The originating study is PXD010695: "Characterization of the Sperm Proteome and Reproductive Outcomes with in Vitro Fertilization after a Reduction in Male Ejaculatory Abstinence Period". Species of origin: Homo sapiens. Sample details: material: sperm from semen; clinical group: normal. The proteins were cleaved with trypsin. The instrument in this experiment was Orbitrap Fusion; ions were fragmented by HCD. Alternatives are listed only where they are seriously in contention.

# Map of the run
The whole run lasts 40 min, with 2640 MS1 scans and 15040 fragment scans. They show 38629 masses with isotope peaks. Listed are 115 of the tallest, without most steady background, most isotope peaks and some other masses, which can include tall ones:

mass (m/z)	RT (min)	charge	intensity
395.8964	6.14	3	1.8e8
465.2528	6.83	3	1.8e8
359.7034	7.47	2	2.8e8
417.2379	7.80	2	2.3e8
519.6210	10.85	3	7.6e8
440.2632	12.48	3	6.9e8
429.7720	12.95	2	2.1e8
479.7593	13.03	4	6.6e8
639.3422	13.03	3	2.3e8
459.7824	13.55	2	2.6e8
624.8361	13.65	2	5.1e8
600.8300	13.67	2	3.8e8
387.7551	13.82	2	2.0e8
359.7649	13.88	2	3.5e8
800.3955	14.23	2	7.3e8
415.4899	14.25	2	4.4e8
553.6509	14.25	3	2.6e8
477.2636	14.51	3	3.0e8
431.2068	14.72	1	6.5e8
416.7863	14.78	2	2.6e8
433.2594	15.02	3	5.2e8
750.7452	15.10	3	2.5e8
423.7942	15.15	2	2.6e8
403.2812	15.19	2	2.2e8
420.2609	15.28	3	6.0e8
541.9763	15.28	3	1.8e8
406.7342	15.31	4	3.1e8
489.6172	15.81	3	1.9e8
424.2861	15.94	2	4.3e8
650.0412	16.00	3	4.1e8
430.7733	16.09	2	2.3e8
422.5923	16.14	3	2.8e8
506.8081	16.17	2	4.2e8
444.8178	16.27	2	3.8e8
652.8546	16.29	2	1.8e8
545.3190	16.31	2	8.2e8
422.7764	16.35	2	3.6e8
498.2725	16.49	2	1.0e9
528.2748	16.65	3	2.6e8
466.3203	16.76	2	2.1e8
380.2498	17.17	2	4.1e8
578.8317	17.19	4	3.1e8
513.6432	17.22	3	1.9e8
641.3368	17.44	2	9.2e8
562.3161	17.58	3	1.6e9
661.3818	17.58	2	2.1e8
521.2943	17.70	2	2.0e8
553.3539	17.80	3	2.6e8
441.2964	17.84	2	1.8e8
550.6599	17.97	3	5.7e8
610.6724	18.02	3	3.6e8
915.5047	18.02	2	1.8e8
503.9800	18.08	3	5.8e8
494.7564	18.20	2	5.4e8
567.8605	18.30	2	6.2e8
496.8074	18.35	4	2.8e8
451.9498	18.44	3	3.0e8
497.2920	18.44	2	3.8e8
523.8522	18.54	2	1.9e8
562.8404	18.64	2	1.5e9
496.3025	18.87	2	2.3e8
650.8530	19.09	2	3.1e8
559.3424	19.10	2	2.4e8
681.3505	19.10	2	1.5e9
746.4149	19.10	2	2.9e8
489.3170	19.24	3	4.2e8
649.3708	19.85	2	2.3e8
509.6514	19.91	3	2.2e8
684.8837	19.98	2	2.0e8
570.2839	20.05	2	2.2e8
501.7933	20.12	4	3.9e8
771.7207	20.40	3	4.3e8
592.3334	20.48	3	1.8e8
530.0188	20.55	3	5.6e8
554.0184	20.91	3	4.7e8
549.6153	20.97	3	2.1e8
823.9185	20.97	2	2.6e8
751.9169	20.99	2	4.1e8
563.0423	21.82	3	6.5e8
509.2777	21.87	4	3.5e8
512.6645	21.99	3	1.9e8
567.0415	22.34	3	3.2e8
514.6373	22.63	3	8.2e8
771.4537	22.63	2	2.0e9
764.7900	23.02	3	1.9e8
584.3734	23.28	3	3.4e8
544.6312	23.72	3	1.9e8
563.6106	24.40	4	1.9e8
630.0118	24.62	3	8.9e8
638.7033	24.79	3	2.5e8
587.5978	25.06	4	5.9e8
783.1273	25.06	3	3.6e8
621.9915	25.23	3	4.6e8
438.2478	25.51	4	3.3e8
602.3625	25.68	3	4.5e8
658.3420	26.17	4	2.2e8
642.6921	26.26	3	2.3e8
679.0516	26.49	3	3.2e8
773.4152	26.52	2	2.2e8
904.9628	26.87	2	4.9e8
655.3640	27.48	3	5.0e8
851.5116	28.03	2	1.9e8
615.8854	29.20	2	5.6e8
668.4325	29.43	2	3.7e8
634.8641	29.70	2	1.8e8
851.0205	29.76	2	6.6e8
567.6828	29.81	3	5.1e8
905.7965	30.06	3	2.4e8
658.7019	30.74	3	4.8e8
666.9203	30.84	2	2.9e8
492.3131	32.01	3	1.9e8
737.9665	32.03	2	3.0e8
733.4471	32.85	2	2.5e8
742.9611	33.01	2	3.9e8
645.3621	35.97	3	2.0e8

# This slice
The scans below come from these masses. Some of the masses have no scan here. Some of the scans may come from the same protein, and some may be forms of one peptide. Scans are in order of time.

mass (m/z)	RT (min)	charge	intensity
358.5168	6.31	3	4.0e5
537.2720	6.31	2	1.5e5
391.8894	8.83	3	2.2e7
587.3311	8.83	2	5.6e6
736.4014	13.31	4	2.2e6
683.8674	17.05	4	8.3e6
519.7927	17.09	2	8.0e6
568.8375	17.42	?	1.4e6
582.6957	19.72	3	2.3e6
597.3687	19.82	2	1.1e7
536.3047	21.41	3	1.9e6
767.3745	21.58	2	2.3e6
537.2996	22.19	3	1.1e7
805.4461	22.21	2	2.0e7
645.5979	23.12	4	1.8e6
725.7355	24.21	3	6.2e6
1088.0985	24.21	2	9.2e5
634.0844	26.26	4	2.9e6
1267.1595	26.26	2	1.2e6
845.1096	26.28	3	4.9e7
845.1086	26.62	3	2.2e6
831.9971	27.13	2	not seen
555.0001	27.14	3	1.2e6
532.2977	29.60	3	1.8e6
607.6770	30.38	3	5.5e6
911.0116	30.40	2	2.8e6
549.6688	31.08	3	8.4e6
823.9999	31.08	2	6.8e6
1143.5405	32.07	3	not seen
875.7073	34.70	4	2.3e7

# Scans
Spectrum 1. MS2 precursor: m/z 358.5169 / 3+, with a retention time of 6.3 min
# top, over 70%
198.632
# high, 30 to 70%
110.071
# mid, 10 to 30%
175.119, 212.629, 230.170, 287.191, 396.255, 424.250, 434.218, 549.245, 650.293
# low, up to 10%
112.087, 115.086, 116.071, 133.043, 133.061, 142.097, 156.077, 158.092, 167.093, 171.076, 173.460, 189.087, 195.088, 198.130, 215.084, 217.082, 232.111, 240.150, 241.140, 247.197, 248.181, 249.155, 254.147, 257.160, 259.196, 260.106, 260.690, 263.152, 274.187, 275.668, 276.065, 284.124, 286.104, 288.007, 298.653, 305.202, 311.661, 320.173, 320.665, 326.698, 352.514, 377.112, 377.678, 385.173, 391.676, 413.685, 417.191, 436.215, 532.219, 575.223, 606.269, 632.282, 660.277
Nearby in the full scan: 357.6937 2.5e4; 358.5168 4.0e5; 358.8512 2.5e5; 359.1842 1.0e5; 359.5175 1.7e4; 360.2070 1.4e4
Best hit: [+229.1629]-GHTDC[+57.0215]VR - 0.99
Fragment assignments:
- y_1, 175.119
- y_2, 274.187
- y_3, 434.218
- y_4, 549.245
- y_5, 650.293
- b_1, 287.191
- b_2, 424.250
- b_2²⁺, 212.629
- b_3²⁺, 263.152
- b_4²⁺, 320.665
- y_1-NH3, 158.092
- y_2-NH3, 257.160
- y_3-NH3, 417.191
- y_4-NH3, 532.219
- y_5-H2O, 632.282
- y_6-H2O²⁺, 385.173
- b_3-H2O²⁺, 254.147
- b_4-H2O²⁺, 311.661
- b_5-H2O²⁺, 391.676
- a_1, 259.196
- a_2, 396.255
- precursor-H2O³⁺, 352.514
- internal TD-CO, 189.087
- internal TD, 217.082
- internal C[+57.0215]V-CO, 232.111
- internal C[+57.0215]V, 260.106
- internal DC[+57.0215], 276.065
- internal TDC[+57.0215], 377.112
- H immonium, 110.071
- R-NH3 immonium, 112.087
- C(cam) immonium, 133.043
- intact tag, 230.170

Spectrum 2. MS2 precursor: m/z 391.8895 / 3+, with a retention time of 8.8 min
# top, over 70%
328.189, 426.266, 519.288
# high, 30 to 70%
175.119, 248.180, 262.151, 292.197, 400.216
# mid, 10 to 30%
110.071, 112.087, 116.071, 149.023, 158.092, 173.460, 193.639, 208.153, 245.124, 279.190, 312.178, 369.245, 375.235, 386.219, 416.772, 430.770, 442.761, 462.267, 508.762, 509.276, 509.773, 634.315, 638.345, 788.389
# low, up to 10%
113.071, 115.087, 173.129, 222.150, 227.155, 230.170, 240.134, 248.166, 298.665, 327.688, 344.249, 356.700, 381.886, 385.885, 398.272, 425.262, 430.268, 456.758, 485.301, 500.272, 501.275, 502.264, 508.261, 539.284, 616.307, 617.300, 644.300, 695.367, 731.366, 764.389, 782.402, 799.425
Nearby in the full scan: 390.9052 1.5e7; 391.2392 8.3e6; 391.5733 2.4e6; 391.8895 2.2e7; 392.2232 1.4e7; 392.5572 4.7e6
Best hit: [+229.1629]-RGPDGSISR - 0.99
Fragment assignments:
- y_1, 175.119
- y_2, 262.151
- y_3, 375.235
- y_4, 462.267
- y_5, 519.288
- y_6, 634.315
- y_7, 731.366
- y_8, 788.389
- b_1²⁺, 193.639
- b_2²⁺, 222.150
- b_4²⁺, 328.189
- b_5²⁺, 356.700
- b_6, 799.425
- b_6²⁺, 400.216
- b_7²⁺, 456.758
- b_8²⁺, 500.272
- y_1-NH3, 158.092
- y_2-NH3, 245.124
- y_5-H2O, 501.275
- y_5-NH3, 502.264
- y_6-H2O, 616.307
- b_2-NH3, 426.266
- b_4-NH3, 638.345
- b_5-NH3, 695.367
- b_6-NH3, 782.402
- precursor-H2O³⁺, 385.885
- R-NH3 immonium, 112.087
- intact tag, 230.170

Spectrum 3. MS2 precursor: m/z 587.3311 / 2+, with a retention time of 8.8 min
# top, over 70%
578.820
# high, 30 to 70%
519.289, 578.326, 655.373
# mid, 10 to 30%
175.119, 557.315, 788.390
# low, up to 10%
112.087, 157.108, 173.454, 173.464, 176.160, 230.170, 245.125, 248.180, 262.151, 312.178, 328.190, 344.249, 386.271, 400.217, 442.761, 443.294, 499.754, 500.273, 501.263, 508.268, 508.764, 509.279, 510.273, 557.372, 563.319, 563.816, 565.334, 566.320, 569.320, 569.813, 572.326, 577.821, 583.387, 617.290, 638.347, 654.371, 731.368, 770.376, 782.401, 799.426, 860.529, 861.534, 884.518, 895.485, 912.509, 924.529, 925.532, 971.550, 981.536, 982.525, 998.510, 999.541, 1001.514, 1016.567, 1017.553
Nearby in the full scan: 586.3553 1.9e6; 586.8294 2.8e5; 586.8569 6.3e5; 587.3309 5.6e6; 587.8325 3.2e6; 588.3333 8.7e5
The same neutral mass as scan 2, in a different charge state and at about the same time. The peaks in common include scan 2's b_6, b_6²⁺, b_8²⁺, y_1, y_2, y_5, y_7 and y_8.
Best hit: [+229.1629]-RGPDGSISR - 0.99
Fragment assignments:
- y_1, 175.119
- y_2, 262.151
- y_5, 519.289
- y_7, 731.368
- y_8, 788.390
- b_1, 386.271
- b_2, 443.294
- b_4, 655.373
- b_4²⁺, 328.190
- b_6, 799.426
- b_6²⁺, 400.217
- b_7, 912.509
- b_8, 999.541
- b_8²⁺, 500.273
- y_1-H2O, 157.108
- y_2-NH3, 245.125
- y_6-NH3, 617.290
- y_8-H2O, 770.376
- b_4-NH3, 638.347
- b_6-NH3, 782.401
- b_7-NH3, 895.485
- b_8-H2O, 981.536
- a_7, 884.518
- a_8, 971.550
- precursor-H2O²⁺, 578.326
- precursor-NH3²⁺, 578.820
- R-NH3 immonium, 112.087
- intact tag, 230.170

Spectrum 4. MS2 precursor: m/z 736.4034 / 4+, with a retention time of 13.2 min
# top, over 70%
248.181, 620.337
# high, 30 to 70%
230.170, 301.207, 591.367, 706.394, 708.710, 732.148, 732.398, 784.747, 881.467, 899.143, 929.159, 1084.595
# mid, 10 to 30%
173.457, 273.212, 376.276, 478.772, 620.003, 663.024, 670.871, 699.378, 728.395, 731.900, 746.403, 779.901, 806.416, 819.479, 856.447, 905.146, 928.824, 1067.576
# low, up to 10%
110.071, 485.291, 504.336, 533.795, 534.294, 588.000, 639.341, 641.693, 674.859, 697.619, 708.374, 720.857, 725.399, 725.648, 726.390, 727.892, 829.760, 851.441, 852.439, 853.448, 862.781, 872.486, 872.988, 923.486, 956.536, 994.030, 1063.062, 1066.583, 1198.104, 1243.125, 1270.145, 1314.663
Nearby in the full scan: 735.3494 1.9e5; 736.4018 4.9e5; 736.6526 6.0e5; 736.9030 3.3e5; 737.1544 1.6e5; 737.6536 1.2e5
Best hit: unknown

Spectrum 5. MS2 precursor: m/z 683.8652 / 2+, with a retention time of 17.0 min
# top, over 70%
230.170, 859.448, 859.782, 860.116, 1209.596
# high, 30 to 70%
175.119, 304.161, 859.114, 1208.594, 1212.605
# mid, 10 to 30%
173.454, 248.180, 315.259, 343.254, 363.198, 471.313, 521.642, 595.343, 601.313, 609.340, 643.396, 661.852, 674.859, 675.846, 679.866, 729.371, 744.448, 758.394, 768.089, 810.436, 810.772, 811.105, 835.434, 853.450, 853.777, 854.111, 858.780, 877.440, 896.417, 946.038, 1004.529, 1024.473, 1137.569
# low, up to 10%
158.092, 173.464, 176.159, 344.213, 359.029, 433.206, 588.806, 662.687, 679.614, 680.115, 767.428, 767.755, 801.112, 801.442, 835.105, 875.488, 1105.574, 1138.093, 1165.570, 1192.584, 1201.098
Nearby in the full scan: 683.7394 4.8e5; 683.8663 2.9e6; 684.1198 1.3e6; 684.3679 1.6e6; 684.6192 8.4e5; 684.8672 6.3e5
Best hit: [+229.1629]-LQTATMETSR - 0.99
Fragment assignments:
- y_1, 175.119
- y_3, 363.198
- y_8, 896.417
- y_9, 1024.473
- b_1, 343.254
- b_2, 471.313
- b_4, 643.396
- b_5, 744.448
- b_6, 875.488
- b_7, 1004.529
- b_8, 1105.574
- y_1-NH3, 158.092
- a_1, 315.259
- precursor-H2O²⁺, 674.859
- intact tag, 230.170

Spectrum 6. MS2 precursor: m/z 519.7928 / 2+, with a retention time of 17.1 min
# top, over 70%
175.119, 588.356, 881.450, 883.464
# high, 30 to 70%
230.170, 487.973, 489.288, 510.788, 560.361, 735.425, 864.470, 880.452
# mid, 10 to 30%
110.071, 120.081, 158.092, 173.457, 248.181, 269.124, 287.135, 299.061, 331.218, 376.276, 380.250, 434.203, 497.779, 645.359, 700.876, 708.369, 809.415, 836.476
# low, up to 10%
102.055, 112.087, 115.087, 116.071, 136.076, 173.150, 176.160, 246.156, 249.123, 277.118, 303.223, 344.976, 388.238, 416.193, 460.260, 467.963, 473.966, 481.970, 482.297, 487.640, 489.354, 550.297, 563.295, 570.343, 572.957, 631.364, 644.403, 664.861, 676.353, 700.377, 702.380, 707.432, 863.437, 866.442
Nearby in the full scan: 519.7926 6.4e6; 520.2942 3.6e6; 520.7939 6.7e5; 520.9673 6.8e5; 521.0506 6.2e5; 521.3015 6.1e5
Best hit: [+229.1629]-TGTVFER - 0.99
Fragment assignments:
- y_1, 175.119
- y_4, 550.297
- y_6, 708.369
- b_1, 331.218
- b_2, 388.238
- b_3, 489.288
- b_4, 588.356
- b_5, 735.425
- b_6, 864.470
- y_1-NH3, 158.092
- y_2-NH3, 287.135
- y_3-NH3, 434.203
- b_4-H2O, 570.343
- a_1, 303.223
- a_4, 560.361
- a_5, 707.432
- a_6, 836.476
- precursor-H2O²⁺, 510.788
- E immonium, 102.055
- R-NH3 immonium, 112.087
- F immonium, 120.081
- intact tag, 230.170

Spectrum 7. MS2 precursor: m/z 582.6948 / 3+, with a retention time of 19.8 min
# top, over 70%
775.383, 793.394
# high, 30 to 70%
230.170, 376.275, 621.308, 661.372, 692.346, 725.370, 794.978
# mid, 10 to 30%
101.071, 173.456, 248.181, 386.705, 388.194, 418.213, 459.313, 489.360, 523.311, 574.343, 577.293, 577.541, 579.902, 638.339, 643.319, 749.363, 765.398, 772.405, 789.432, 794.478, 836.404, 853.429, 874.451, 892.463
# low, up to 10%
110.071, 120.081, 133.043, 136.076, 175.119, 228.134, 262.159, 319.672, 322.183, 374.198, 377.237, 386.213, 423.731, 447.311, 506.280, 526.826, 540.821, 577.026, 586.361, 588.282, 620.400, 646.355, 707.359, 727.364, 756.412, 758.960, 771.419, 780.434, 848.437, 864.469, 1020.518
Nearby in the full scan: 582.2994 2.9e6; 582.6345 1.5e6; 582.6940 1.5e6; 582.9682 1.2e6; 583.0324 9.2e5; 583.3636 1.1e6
Best hit: [+229.1629]-NEDK[+229.1629]LLQAK[+229.1629] - 0.90
Fragment assignments:
- y_1, 376.275
- y_2, 447.311
- y_6²⁺, 579.902
- b_3, 588.282
- b_6²⁺, 586.361
- precursor-NH3³⁺, 577.026
- Q immonium, 101.071
- intact tag, 230.170
Likely interfering peptide: [+229.1629]-FEDATVQSDM[+15.9949]K[+229.1629] (3+, m/z 582.30): b_2 506.280, y_2 523.311, b_3 621.308, y_3 638.339, b_4 692.346, y_4 725.370, b_5 793.394, y_5 853.429, b_6 892.463, b_7 1020.518

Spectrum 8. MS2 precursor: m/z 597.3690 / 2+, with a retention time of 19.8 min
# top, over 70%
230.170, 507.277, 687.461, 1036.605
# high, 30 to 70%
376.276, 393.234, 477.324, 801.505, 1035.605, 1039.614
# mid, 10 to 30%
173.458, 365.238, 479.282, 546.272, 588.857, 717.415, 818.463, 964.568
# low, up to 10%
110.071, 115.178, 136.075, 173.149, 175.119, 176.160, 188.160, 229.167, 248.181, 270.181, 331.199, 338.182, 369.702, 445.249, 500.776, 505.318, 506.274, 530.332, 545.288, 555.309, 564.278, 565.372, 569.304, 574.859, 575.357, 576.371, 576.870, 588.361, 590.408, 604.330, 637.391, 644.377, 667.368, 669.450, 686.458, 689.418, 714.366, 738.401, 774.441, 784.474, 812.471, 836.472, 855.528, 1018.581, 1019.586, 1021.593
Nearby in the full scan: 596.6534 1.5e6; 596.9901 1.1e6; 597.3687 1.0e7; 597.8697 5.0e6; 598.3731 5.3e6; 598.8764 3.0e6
Best hit: none found

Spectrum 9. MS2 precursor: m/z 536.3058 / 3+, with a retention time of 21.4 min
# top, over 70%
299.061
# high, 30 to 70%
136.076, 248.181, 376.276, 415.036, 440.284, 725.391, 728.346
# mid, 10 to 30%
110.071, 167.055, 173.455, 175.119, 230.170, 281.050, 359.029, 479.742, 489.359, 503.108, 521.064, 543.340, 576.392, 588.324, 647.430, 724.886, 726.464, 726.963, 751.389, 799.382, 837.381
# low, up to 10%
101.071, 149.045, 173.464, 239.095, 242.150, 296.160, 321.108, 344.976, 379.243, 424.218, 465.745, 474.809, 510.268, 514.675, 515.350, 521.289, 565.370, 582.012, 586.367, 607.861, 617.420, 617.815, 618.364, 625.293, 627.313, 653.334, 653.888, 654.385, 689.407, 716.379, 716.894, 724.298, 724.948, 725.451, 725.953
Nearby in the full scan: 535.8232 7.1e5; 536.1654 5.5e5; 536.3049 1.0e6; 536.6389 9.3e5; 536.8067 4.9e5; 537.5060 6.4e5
Best hit: [+229.1629]-GYYDAYLK[+229.1629]R - 0.75
Fragment assignments:
- y_1, 175.119
- y_5²⁺, 440.284
- b_4, 728.346
- b_5, 799.382
- b_8²⁺, 716.894
- y_2-NH3, 515.350
- Y immonium, 136.076
- intact tag, 230.170

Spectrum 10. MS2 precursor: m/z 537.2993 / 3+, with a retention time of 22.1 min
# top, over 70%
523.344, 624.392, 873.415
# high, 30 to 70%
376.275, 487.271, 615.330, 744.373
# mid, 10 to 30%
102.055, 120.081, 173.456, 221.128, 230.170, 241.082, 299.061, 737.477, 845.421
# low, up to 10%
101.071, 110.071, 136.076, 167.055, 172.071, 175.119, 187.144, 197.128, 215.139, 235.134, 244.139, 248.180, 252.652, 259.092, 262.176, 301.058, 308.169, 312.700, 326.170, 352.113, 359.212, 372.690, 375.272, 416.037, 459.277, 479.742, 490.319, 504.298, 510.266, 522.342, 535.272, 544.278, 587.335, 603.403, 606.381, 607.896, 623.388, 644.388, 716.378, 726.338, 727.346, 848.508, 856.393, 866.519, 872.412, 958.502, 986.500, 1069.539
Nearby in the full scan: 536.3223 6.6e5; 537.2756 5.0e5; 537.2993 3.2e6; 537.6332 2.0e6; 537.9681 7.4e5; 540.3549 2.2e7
Best hit: [+229.1629]-EQQEEITFK[+229.1629] - 0.99
Fragment assignments:
- y_1, 376.275
- y_2, 523.344
- y_2²⁺, 262.176
- y_3, 624.392
- y_3²⁺, 312.700
- y_4, 737.477
- y_5, 866.519
- b_1, 359.212
- b_2, 487.271
- b_3, 615.330
- b_4, 744.373
- b_5, 873.415
- b_6, 986.500
- y_3-H2O, 606.381
- y_5-H2O, 848.508
- b_4-NH3, 727.346
- b_5-NH3, 856.393
- b_7-H2O, 1069.539
- a_2, 459.277
- a_3, 587.335
- a_4, 716.378
- a_5, 845.421
- a_6, 958.502
- internal IT-CO, 187.144
- internal IT-H2O, 197.128
- internal IT, 215.139
- internal EE-H2O, 241.082
- internal EE, 259.092
- Q immonium, 101.071
- E immonium, 102.055
- F immonium, 120.081
- intact tag, 230.170

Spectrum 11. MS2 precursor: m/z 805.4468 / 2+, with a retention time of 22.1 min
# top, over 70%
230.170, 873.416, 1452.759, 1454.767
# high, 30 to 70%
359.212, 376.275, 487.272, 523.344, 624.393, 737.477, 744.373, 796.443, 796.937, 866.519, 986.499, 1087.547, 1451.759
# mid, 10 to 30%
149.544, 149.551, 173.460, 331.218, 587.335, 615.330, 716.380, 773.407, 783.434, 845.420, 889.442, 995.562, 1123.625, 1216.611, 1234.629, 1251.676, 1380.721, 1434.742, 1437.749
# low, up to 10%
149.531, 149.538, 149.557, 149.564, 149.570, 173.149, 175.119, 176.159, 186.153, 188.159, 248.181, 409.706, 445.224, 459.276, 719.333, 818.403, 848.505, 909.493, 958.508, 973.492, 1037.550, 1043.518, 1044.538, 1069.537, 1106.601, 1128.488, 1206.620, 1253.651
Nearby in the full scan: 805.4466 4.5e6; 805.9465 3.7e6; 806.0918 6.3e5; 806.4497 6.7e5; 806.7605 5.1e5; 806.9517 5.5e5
Same neutral mass as scan 10, in a different charge state and at about the same time. Shared peaks include scan 10's b_4, b_5, b_6, y_1, y_2, y_3, y_4 and y_5.
Best hit: [+229.1629]-EQQEEITFK[+229.1629] - 0.99
Fragment assignments:
- y_1, 376.275
- y_2, 523.344
- y_3, 624.393
- y_4, 737.477
- y_5, 866.519
- y_6, 995.562
- y_7, 1123.625
- y_8, 1251.676
- b_1, 359.212
- b_2, 487.272
- b_3, 615.330
- b_4, 744.373
- b_5, 873.416
- b_6, 986.499
- b_7, 1087.547
- y_5-H2O, 848.505
- y_7-NH3, 1106.601
- b_7-H2O, 1069.537
- b_8-H2O, 1216.611
- a_1, 331.218
- a_2, 459.276
- a_3, 587.335
- a_4, 716.380
- a_5, 845.420
- a_6, 958.508
- precursor-H2O²⁺, 796.443
- precursor-NH3²⁺, 796.937
- intact tag, 230.170

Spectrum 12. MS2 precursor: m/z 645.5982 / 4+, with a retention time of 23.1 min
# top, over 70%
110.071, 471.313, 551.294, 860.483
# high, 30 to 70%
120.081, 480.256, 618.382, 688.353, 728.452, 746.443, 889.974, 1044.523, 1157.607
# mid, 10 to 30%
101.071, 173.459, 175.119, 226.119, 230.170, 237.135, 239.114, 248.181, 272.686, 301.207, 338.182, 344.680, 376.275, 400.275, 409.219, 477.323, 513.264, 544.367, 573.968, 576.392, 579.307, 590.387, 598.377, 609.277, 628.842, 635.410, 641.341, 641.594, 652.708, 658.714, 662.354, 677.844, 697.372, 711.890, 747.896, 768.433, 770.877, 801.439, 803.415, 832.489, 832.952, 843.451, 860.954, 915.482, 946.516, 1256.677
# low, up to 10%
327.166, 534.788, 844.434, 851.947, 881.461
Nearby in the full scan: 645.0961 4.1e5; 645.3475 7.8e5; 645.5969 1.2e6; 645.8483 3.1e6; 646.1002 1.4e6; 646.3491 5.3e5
Best hit: [+229.1629]-AVAFQNPQTHVIENLHAAAYR - 0.99
Fragment assignments:
- y_1, 175.119
- y_2, 338.182
- y_3, 409.219
- y_4, 480.256
- y_5, 551.294
- y_6, 688.353
- y_6²⁺, 344.680
- y_7, 801.439
- y_8, 915.482
- y_9, 1044.523
- y_10, 1157.607
- y_10²⁺, 579.307
- y_11, 1256.677
- y_11²⁺, 628.842
- y_12²⁺, 697.372
- y_13²⁺, 747.896
- y_15³⁺, 573.968
- b_1, 301.207
- b_2, 400.275
- b_3, 471.313
- b_4, 618.382
- b_5, 746.443
- b_6, 860.483
- b_10²⁺, 662.354
- b_11²⁺, 711.890
- b_12²⁺, 768.433
- b_13²⁺, 832.952
- b_14²⁺, 889.974
- b_15²⁺, 946.516
- y_14-NH3²⁺, 803.415
- b_6-NH3, 843.451
- b_14-NH3²⁺, 881.461
- a_4, 590.387
- a_6, 832.489
- precursor-NH3⁴⁺, 641.341
- internal PQ, 226.119
- internal HV, 237.135
- internal TH, 239.114
- internal PQT, 327.166
- Q immonium, 101.071
- H immonium, 110.071
- F immonium, 120.081
- intact tag, 230.170
- precursor-NH3⁴⁺ iso1, 641.594

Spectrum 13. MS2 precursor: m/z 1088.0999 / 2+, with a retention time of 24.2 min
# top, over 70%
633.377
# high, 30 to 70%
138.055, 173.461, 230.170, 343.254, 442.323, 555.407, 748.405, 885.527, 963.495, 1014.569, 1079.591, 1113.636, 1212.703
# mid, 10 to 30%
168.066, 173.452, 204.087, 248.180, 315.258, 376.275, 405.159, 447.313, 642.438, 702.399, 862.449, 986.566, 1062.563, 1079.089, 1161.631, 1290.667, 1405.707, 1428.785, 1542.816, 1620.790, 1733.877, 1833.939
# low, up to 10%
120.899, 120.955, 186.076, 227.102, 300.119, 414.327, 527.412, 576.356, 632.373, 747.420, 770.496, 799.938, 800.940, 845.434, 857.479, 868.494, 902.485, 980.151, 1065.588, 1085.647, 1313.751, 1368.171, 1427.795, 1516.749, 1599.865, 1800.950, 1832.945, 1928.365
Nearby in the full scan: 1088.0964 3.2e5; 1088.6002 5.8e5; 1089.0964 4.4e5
Best hit: [+229.1629]-IVISQDEVVTNN[+0.9840]GEAK[+229.1629] - 0.98
Fragment assignments:
- y_1, 376.275
- y_2, 447.313
- y_3, 576.356
- y_4, 633.377
- y_5, 748.405
- y_6, 862.449
- y_7, 963.495
- y_8, 1062.563
- y_9, 1161.631
- y_10, 1290.667
- y_11, 1405.707
- y_13, 1620.790
- y_14, 1733.877
- y_15, 1832.945
- b_1, 343.254
- b_2, 442.323
- b_3, 555.407
- b_4, 642.438
- b_5, 770.496
- b_6, 885.527
- b_7, 1014.569
- b_8, 1113.636
- b_9, 1212.703
- b_10, 1313.751
- b_11, 1427.795
- b_12, 1542.816
- b_6-NH3, 868.494
- a_1, 315.258
- a_2, 414.327
- a_3, 527.412
- a_7, 986.566
- a_8, 1085.647
- precursor-H2O²⁺, 1079.089
- precursor-NH3²⁺, 1079.591
- intact tag, 230.170
- y_15 iso1, 1833.939

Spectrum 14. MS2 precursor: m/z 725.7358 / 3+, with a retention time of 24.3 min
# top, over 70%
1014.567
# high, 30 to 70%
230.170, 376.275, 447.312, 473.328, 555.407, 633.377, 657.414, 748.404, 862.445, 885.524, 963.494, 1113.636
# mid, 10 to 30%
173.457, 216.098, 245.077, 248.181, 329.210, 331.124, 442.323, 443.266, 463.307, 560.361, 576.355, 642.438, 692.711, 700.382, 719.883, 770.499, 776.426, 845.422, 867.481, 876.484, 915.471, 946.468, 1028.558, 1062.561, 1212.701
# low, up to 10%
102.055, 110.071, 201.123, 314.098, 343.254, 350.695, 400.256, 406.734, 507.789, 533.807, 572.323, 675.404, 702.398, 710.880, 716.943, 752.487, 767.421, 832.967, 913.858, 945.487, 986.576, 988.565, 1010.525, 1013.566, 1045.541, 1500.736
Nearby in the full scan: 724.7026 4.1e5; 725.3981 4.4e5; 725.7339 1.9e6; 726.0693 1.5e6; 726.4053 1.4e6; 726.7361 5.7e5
Same neutral mass as scan 13, at another charge and at about the same time. The peaks in common include that scan's y_1, y_2, y_3, y_4, y_5, y_6, y_7 and y_8.
Best hit: [+229.1629]-IVISQDEVVTNN[+0.9840]GEAK[+229.1629] - 0.99
Fragment assignments:
- y_1, 376.275
- y_2, 447.312
- y_3, 576.355
- y_4, 633.377
- y_5, 748.404
- y_6, 862.445
- y_7, 963.494
- y_8, 1062.561
- b_1, 343.254
- b_2, 442.323
- b_3, 555.407
- b_4, 642.438
- b_5, 770.499
- b_6, 885.524
- b_7, 1014.567
- b_8, 1113.636
- b_9, 1212.701
- y_6-NH3, 845.422
- y_7-H2O, 945.487
- y_7-NH3, 946.468
- y_8-NH3, 1045.541
- b_5-H2O, 752.487
- a_7, 986.576
- internal IS, 201.123
- internal SQ, 216.098
- internal DE, 245.077
- internal SQD, 331.124
- E immonium, 102.055
- intact tag, 230.170

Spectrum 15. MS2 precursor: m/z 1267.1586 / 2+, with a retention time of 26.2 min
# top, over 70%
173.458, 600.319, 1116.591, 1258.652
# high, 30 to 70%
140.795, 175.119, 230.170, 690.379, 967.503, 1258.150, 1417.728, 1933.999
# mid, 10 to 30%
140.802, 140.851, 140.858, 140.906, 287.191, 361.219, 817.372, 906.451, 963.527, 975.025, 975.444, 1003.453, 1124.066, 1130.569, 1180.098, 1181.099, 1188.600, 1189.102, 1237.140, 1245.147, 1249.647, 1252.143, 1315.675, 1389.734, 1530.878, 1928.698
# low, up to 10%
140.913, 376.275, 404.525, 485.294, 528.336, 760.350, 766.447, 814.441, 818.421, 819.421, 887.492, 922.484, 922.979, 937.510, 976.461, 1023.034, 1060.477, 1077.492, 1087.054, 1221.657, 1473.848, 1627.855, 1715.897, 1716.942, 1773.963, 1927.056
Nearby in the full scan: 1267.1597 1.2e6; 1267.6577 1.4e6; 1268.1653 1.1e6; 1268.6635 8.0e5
Best hit: [+229.1629]-GPTDC[+57.0215]GWGK[+229.1629]PISESLESVR - 0.99
Fragment assignments:
- y_1, 175.119
- y_3, 361.219
- y_6, 690.379
- y_7, 819.421
- y_8, 906.451
- y_10, 1116.591
- y_11, 1473.848
- y_12, 1530.878
- y_13, 1716.942
- y_14, 1773.963
- y_14²⁺, 887.492
- y_15, 1933.999
- y_15²⁺, 967.503
- y_18²⁺, 1124.066
- b_1, 287.191
- b_3, 485.294
- b_4, 600.319
- b_5, 760.350
- b_6, 817.372
- b_7, 1003.453
- b_8, 1060.477
- b_9, 1417.728
- b_11, 1627.855
- b_11²⁺, 814.441
- b_13²⁺, 922.484
- b_16²⁺, 1087.054
- b_17²⁺, 1130.569
- b_18²⁺, 1180.098
- a_9, 1389.734
- precursor-H2O²⁺, 1258.150
- precursor-NH3²⁺, 1258.652
- intact tag, 230.170
- b_13²⁺ iso1, 922.979

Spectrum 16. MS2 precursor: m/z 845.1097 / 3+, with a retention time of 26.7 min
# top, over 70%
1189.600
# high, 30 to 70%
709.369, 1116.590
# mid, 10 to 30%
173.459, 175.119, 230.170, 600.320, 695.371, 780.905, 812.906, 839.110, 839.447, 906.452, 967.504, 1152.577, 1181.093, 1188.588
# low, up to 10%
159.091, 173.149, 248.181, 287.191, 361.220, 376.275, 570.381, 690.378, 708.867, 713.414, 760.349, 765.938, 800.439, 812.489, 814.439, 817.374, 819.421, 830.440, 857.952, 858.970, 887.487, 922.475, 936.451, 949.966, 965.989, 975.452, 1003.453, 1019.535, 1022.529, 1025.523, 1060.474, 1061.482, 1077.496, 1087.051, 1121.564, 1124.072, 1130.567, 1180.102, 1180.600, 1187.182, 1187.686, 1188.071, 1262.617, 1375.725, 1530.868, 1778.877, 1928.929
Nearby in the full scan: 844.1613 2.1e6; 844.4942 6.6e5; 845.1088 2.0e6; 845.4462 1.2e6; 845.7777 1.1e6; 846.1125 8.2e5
Same neutral mass as scan 15, in a different charge state and at about the same time. The peaks in common include scan 15's y_6, y_7, y_8, y_10, y_12, y_14²⁺, y_15²⁺ and y_18²⁺.
Best hit: [+229.1629]-GPTDC[+57.0215]GWGK[+229.1629]PISESLESVR - 0.99
Fragment assignments:
- y_1, 175.119
- y_3, 361.220
- y_6, 690.378
- y_7, 819.421
- y_8, 906.452
- y_9, 1019.535
- y_10, 1116.590
- y_12, 1530.868
- y_12²⁺, 765.938
- y_13²⁺, 858.970
- y_14²⁺, 887.487
- y_15²⁺, 967.504
- y_18²⁺, 1124.072
- b_1, 287.191
- b_4, 600.320
- b_5, 760.349
- b_6, 817.374
- b_7, 1003.453
- b_8, 1060.474
- b_9²⁺, 709.369
- b_11²⁺, 814.439
- b_12²⁺, 857.952
- b_13²⁺, 922.475
- b_14²⁺, 965.989
- b_15²⁺, 1022.529
- b_16²⁺, 1087.051
- b_17²⁺, 1130.567
- b_18²⁺, 1180.102
- b_17-H2O²⁺, 1121.564
- a_7, 975.452
- precursor-H2O³⁺, 839.110
- W immonium, 159.091
- intact tag, 230.170
- precursor-H2O³⁺ iso1, 839.447
- b_8 iso1, 1061.482
- b_18²⁺ iso1, 1180.600
- b_18²⁺ iso2, 1181.093

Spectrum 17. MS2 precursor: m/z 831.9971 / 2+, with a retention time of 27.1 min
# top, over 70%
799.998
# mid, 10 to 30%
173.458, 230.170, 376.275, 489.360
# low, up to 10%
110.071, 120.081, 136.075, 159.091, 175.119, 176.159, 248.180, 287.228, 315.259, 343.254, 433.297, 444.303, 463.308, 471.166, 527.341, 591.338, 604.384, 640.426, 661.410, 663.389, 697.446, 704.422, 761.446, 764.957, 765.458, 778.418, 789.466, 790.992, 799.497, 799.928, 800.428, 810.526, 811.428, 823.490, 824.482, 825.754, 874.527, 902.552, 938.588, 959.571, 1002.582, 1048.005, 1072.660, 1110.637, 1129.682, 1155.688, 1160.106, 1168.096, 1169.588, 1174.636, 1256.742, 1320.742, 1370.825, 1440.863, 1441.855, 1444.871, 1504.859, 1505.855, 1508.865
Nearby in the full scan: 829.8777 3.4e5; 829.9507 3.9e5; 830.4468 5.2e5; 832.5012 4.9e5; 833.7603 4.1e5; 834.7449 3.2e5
Best hit: [+229.1629]-ITM[+15.9949]LGIQGDLK[+229.1629] - 0.99
Fragment assignments:
- y_1, 376.275
- y_2, 489.360
- y_3, 604.384
- y_4, 661.410
- y_5, 789.466
- y_6, 902.552
- y_7, 959.571
- y_8, 1072.660
- y_10, 1320.742
- b_1, 343.254
- b_2, 444.303
- b_3, 591.338
- b_4, 704.422
- b_5, 761.446
- b_6, 874.527
- b_7, 1002.582
- b_9, 1174.636
- y_9-CH4SO, 1155.688
- y_10-CH4SO, 1256.742
- b_3-CH4SO, 527.341
- b_4-CH4SO, 640.426
- b_5-CH4SO, 697.446
- b_6-CH4SO, 810.526
- b_7-CH4SO, 938.588
- b_9-CH4SO, 1110.637
- a_1, 315.259
- precursor-CH4SO²⁺, 799.998
- precursor-NH3²⁺, 823.490
- intact tag, 230.170

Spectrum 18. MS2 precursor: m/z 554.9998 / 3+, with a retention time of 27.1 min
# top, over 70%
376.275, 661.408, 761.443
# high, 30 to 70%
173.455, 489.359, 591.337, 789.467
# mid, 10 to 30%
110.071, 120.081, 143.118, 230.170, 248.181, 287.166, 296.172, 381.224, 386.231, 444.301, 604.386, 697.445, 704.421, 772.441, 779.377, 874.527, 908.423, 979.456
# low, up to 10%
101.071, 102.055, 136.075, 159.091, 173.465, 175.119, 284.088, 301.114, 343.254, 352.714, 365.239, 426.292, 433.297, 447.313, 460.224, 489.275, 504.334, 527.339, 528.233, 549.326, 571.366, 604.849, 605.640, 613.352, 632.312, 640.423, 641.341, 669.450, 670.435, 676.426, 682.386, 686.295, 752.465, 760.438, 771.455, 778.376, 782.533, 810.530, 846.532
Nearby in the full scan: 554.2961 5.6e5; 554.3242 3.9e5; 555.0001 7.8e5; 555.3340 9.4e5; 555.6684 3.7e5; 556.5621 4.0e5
Same neutral mass as scan 17, at another charge and at about the same time. The peaks in common include scan 17's b_4, b_5, b_6, y_1, y_2, y_3, y_4 and y_5.
Best hit: [+229.1629]-ITM[+15.9949]LGIQGDLK[+229.1629] - 0.99
Fragment assignments:
- y_1, 376.275
- y_2, 489.359
- y_3, 604.386
- y_4, 661.408
- y_5, 789.467
- b_1, 343.254
- b_2, 444.301
- b_3, 591.337
- b_4, 704.421
- b_5, 761.443
- b_6, 874.527
- y_5-H2O, 771.455
- y_5-NH3, 772.441
- y_5-H2O²⁺, 386.231
- b_2-H2O, 426.292
- b_3-CH4SO, 527.339
- b_4-CH4SO, 640.423
- b_5-CH4SO, 697.445
- b_6-CH4SO, 810.530
- a_4, 676.426
- a_6, 846.532
- precursor-NH3³⁺, 549.326
- internal QGD, 301.114
- Q immonium, 101.071
- intact tag, 230.170

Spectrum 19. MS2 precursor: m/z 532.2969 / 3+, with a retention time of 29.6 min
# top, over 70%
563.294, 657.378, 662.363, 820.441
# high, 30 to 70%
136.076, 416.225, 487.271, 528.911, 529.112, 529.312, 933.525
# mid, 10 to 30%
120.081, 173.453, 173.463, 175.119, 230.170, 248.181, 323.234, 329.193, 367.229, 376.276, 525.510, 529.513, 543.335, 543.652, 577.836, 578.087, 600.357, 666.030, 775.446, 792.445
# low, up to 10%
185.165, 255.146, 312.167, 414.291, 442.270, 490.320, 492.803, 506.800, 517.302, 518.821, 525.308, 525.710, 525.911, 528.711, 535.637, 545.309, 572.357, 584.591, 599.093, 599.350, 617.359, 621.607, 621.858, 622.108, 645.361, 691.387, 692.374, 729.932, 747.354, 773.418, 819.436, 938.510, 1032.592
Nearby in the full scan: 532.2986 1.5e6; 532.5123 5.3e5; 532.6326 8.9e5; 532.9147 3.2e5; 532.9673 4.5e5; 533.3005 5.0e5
Best hit: [+229.1629]-EQLGYIVFSGPR - 0.99
Fragment assignments:
- y_1, 175.119
- y_3, 329.193
- y_4, 416.225
- y_5, 563.294
- y_6, 662.363
- y_7, 775.446
- y_8, 938.510
- b_2, 487.271
- b_3, 600.357
- b_4, 657.378
- b_5, 820.441
- b_6, 933.525
- b_7, 1032.592
- y_2-NH3, 255.146
- y_3-NH3, 312.167
- a_3, 572.357
- a_5, 792.445
- F immonium, 120.081
- Y immonium, 136.076
- intact tag, 230.170

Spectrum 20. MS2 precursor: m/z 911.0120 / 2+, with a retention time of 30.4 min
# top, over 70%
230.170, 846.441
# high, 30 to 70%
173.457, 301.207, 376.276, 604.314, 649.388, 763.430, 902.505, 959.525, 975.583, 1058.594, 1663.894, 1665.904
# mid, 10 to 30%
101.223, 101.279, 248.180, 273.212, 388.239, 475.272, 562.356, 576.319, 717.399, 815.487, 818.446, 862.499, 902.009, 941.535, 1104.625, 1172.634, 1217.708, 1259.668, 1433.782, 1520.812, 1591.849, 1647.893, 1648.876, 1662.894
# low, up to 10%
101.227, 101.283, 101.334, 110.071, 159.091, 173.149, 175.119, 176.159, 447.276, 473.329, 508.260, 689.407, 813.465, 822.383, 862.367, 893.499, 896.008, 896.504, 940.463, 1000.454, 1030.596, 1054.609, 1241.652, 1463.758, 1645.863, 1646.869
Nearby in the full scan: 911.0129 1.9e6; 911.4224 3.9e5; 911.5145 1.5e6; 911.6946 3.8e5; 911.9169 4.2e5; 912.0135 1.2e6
Best hit: [+229.1629]-ASSELELVNSWK[+229.1629] - 0.99
Fragment assignments:
- y_1, 376.276
- y_2, 562.356
- y_3, 649.388
- y_4, 763.430
- y_5, 862.499
- y_6, 975.583
- y_7, 1104.625
- y_8, 1217.708
- y_10, 1433.782
- y_11, 1520.812
- b_1, 301.207
- b_2, 388.239
- b_3, 475.272
- b_4, 604.314
- b_5, 717.399
- b_6, 846.441
- b_7, 959.525
- b_8, 1058.594
- b_9, 1172.634
- b_10, 1259.668
- b_10-H2O, 1241.652
- a_1, 273.212
- a_3, 447.276
- a_4, 576.319
- a_5, 689.407
- a_6, 818.446
- a_8, 1030.596
- precursor-H2O²⁺, 902.009
- precursor-NH3²⁺, 902.505
- W immonium, 159.091
- intact tag, 230.170

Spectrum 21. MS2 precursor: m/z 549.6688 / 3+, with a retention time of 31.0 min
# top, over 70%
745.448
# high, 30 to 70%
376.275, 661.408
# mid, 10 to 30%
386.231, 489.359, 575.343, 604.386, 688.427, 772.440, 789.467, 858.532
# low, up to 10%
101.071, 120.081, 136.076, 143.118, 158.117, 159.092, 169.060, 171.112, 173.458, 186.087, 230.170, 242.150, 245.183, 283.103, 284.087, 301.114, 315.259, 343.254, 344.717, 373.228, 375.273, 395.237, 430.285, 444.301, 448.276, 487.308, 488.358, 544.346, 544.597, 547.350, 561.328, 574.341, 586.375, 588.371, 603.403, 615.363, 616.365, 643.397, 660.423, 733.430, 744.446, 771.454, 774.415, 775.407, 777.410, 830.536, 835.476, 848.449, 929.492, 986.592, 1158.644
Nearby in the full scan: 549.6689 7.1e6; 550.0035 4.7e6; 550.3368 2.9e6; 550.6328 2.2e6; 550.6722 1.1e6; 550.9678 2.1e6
Against scan 18, this peptide measures about 15.99 Da lighter. Recurring here: scan 18's b_1, b_2, y_1, y_2, y_3, y_4 and y_5. Shifted by that mass: scan 18's b_3 to 575.343, b_4 to 688.427, b_5 to 745.448, b_6 to 858.532.
Best hit: [+229.1629]-ITMLGIQGDLK[+229.1629] - 0.99
Fragment assignments:
- y_1, 376.275
- y_2, 489.359
- y_2²⁺, 245.183
- y_3, 604.386
- y_4, 661.408
- y_5, 789.467
- y_5²⁺, 395.237
- b_1, 343.254
- b_2, 444.301
- b_3, 575.343
- b_4, 688.427
- b_5, 745.448
- b_6, 858.532
- b_7, 986.592
- b_9, 1158.644
- y_3-H2O, 586.375
- y_4-H2O, 643.397
- y_5-H2O, 771.454
- y_5-NH3, 772.440
- y_5-H2O²⁺, 386.231
- a_1, 315.259
- a_3, 547.350
- a_6, 830.536
- internal LG-CO, 143.118
- internal LG, 171.112
- internal QG, 186.087
- internal IQ, 242.150
- internal QGD, 301.114
- Q immonium, 101.071
- intact tag, 230.170

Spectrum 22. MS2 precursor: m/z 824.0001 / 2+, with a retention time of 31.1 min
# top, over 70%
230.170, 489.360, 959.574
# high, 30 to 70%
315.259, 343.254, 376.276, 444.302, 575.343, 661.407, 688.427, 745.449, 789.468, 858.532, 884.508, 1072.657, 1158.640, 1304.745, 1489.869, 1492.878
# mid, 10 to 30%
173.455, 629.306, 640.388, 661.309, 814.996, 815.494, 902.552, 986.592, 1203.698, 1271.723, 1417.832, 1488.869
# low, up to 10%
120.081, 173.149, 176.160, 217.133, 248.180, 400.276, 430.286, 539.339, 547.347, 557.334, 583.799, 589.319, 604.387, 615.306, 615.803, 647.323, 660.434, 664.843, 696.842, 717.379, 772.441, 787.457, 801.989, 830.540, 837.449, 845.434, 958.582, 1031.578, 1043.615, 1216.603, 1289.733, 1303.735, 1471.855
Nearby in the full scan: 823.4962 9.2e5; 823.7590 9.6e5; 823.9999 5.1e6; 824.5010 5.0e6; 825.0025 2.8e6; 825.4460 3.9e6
The same neutral mass as scan 21, in a different charge state and at about the same time. Shared peaks include scan 21's b_6, b_7, b_9, y_1, y_2, y_3, y_4 and y_5.
Best hit: [+229.1629]-ITMLGIQGDLK[+229.1629] - 0.99
Fragment assignments:
- y_1, 376.276
- y_2, 489.360
- y_3, 604.387
- y_4, 661.407
- y_5, 789.468
- y_6, 902.552
- y_7, 959.574
- y_8, 1072.657
- y_9, 1203.698
- y_10, 1304.745
- b_1, 343.254
- b_2, 444.302
- b_3, 575.343
- b_4, 688.427
- b_5, 745.449
- b_6, 858.532
- b_7, 986.592
- b_8, 1043.615
- b_9, 1158.640
- b_10, 1271.723
- y_5-NH3, 772.441
- b_3-H2O, 557.334
- a_1, 315.259
- a_3, 547.347
- a_4, 660.434
- a_6, 830.540
- precursor-H2O²⁺, 814.996
- precursor-NH3²⁺, 815.494
- intact tag, 230.170

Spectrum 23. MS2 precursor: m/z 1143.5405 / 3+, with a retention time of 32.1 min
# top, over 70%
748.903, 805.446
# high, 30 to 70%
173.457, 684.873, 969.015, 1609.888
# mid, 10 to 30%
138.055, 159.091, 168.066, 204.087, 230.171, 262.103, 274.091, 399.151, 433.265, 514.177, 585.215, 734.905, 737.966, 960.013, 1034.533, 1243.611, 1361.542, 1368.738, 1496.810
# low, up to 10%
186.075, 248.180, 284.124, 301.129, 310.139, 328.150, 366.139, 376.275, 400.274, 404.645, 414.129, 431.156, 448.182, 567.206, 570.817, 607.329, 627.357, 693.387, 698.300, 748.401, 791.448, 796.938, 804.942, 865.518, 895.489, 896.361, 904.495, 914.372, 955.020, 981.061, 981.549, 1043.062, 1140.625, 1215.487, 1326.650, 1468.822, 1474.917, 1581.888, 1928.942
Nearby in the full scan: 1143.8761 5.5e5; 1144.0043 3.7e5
Best hit: [+229.1629]-YK[+229.1629]DSTSLDQLPTEMPGEDDALSEWNE - 0.90
Fragment assignments:
- y_2, 262.103
- y_3, 448.182
- y_12, 1361.542
- b_3, 865.518
- b_3²⁺, 433.265
- b_6, 1140.625
- b_6²⁺, 570.817
- b_7²⁺, 627.357
- b_8, 1368.738
- b_8²⁺, 684.873
- b_9, 1496.810
- b_9²⁺, 748.903
- b_10, 1609.888
- b_10²⁺, 805.446
- b_12²⁺, 904.495
- b_13²⁺, 969.015
- b_14²⁺, 1034.533
- b_20²⁺, 1326.650
- y_3-NH3, 431.156
- b_10-NH3²⁺, 796.938
- b_12-H2O²⁺, 895.489
- b_13-H2O²⁺, 960.013
- a_10, 1581.888
- internal PGE, 284.124
- internal WN, 301.129
- internal PTE-H2O, 310.139
- internal PTE, 328.150
- internal PGED, 399.151
- internal PGEDD, 514.177
- internal PGEDDA, 585.215
- W immonium, 159.091
- intact tag, 230.171

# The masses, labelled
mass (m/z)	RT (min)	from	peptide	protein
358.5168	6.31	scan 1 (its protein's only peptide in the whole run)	[+229.1629]-GHTDC[+57.0215]VR	EML3 (or a close relative) (rests on one peptide)
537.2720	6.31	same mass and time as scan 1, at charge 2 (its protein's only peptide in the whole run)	[+229.1629]-GHTDC[+57.0215]VR	EML3 (or a close relative) (rests on one peptide)
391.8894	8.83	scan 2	[+229.1629]-RGPDGSISR	MUC6
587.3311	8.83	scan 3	[+229.1629]-RGPDGSISR	MUC6
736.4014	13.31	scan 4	unknown	-
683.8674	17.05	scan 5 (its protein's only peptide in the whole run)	[+229.1629]-LQTATMETSR	SHROOM2 (rests on one peptide)
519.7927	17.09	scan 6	[+229.1629]-TGTVFER	MUC6
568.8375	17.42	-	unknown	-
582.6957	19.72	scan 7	[+229.1629]-NEDK[+229.1629]LLQAK[+229.1629]	KDSR
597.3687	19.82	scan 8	unknown	-
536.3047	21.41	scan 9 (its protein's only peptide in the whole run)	[+229.1629]-GYYDAYLK[+229.1629]R (uncertain)	MTHFS, if the peptide is right (rests on one peptide)
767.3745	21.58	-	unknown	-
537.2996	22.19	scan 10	[+229.1629]-EQQEEITFK[+229.1629]	MUC6
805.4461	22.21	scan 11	[+229.1629]-EQQEEITFK[+229.1629]	MUC6
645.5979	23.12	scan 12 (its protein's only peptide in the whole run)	[+229.1629]-AVAFQNPQTHVIENLHAAAYR	UQCRC2 (rests on one peptide)
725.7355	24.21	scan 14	[+229.1629]-IVISQDEVVTNN[+0.9840]GEAK[+229.1629]	MUC6
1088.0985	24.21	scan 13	[+229.1629]-IVISQDEVVTNN[+0.9840]GEAK[+229.1629]	MUC6
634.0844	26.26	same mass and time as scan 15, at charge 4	[+229.1629]-GPTDC[+57.0215]GWGK[+229.1629]PISESLESVR	SPACA1
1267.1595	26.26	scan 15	[+229.1629]-GPTDC[+57.0215]GWGK[+229.1629]PISESLESVR	SPACA1
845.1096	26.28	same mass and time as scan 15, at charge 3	[+229.1629]-GPTDC[+57.0215]GWGK[+229.1629]PISESLESVR	SPACA1
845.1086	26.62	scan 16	[+229.1629]-GPTDC[+57.0215]GWGK[+229.1629]PISESLESVR	SPACA1
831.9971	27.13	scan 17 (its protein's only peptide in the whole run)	[+229.1629]-ITM[+15.9949]LGIQGDLK[+229.1629]	FUCA1 (rests on one peptide)
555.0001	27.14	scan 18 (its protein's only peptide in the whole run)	[+229.1629]-ITM[+15.9949]LGIQGDLK[+229.1629]	FUCA1 (rests on one peptide)
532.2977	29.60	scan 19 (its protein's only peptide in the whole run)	[+229.1629]-EQLGYIVFSGPR	IDE (rests on one peptide)
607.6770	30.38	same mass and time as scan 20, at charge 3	[+229.1629]-ASSELELVNSWK[+229.1629]	MUC6
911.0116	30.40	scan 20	[+229.1629]-ASSELELVNSWK[+229.1629]	MUC6
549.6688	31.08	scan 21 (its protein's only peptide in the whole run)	[+229.1629]-ITMLGIQGDLK[+229.1629]	FUCA1 (rests on one peptide)
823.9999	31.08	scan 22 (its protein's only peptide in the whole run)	[+229.1629]-ITMLGIQGDLK[+229.1629]	FUCA1 (rests on one peptide)
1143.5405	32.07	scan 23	[+229.1629]-YK[+229.1629]DSTSLDQLPTEMPGEDDALSEWNE	SPACA1
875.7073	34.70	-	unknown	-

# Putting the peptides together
- Scans 2, 3, 6, 10, 11, 13, 14 and 20: 5 peptides of Mucin-6 (MUC6, Q6W4X9). These scans cover residues 88-96, 463-478, 598-604, 1021-1032 and 2353-2361 of its 2439 residues.
- Scans 15, 16 and 23: 2 peptides of Sperm acrosome membrane-associated protein 1 (SPACA1, Q9HBV2). These scans cover residues 117-135 and 269-294 of its 294 residues.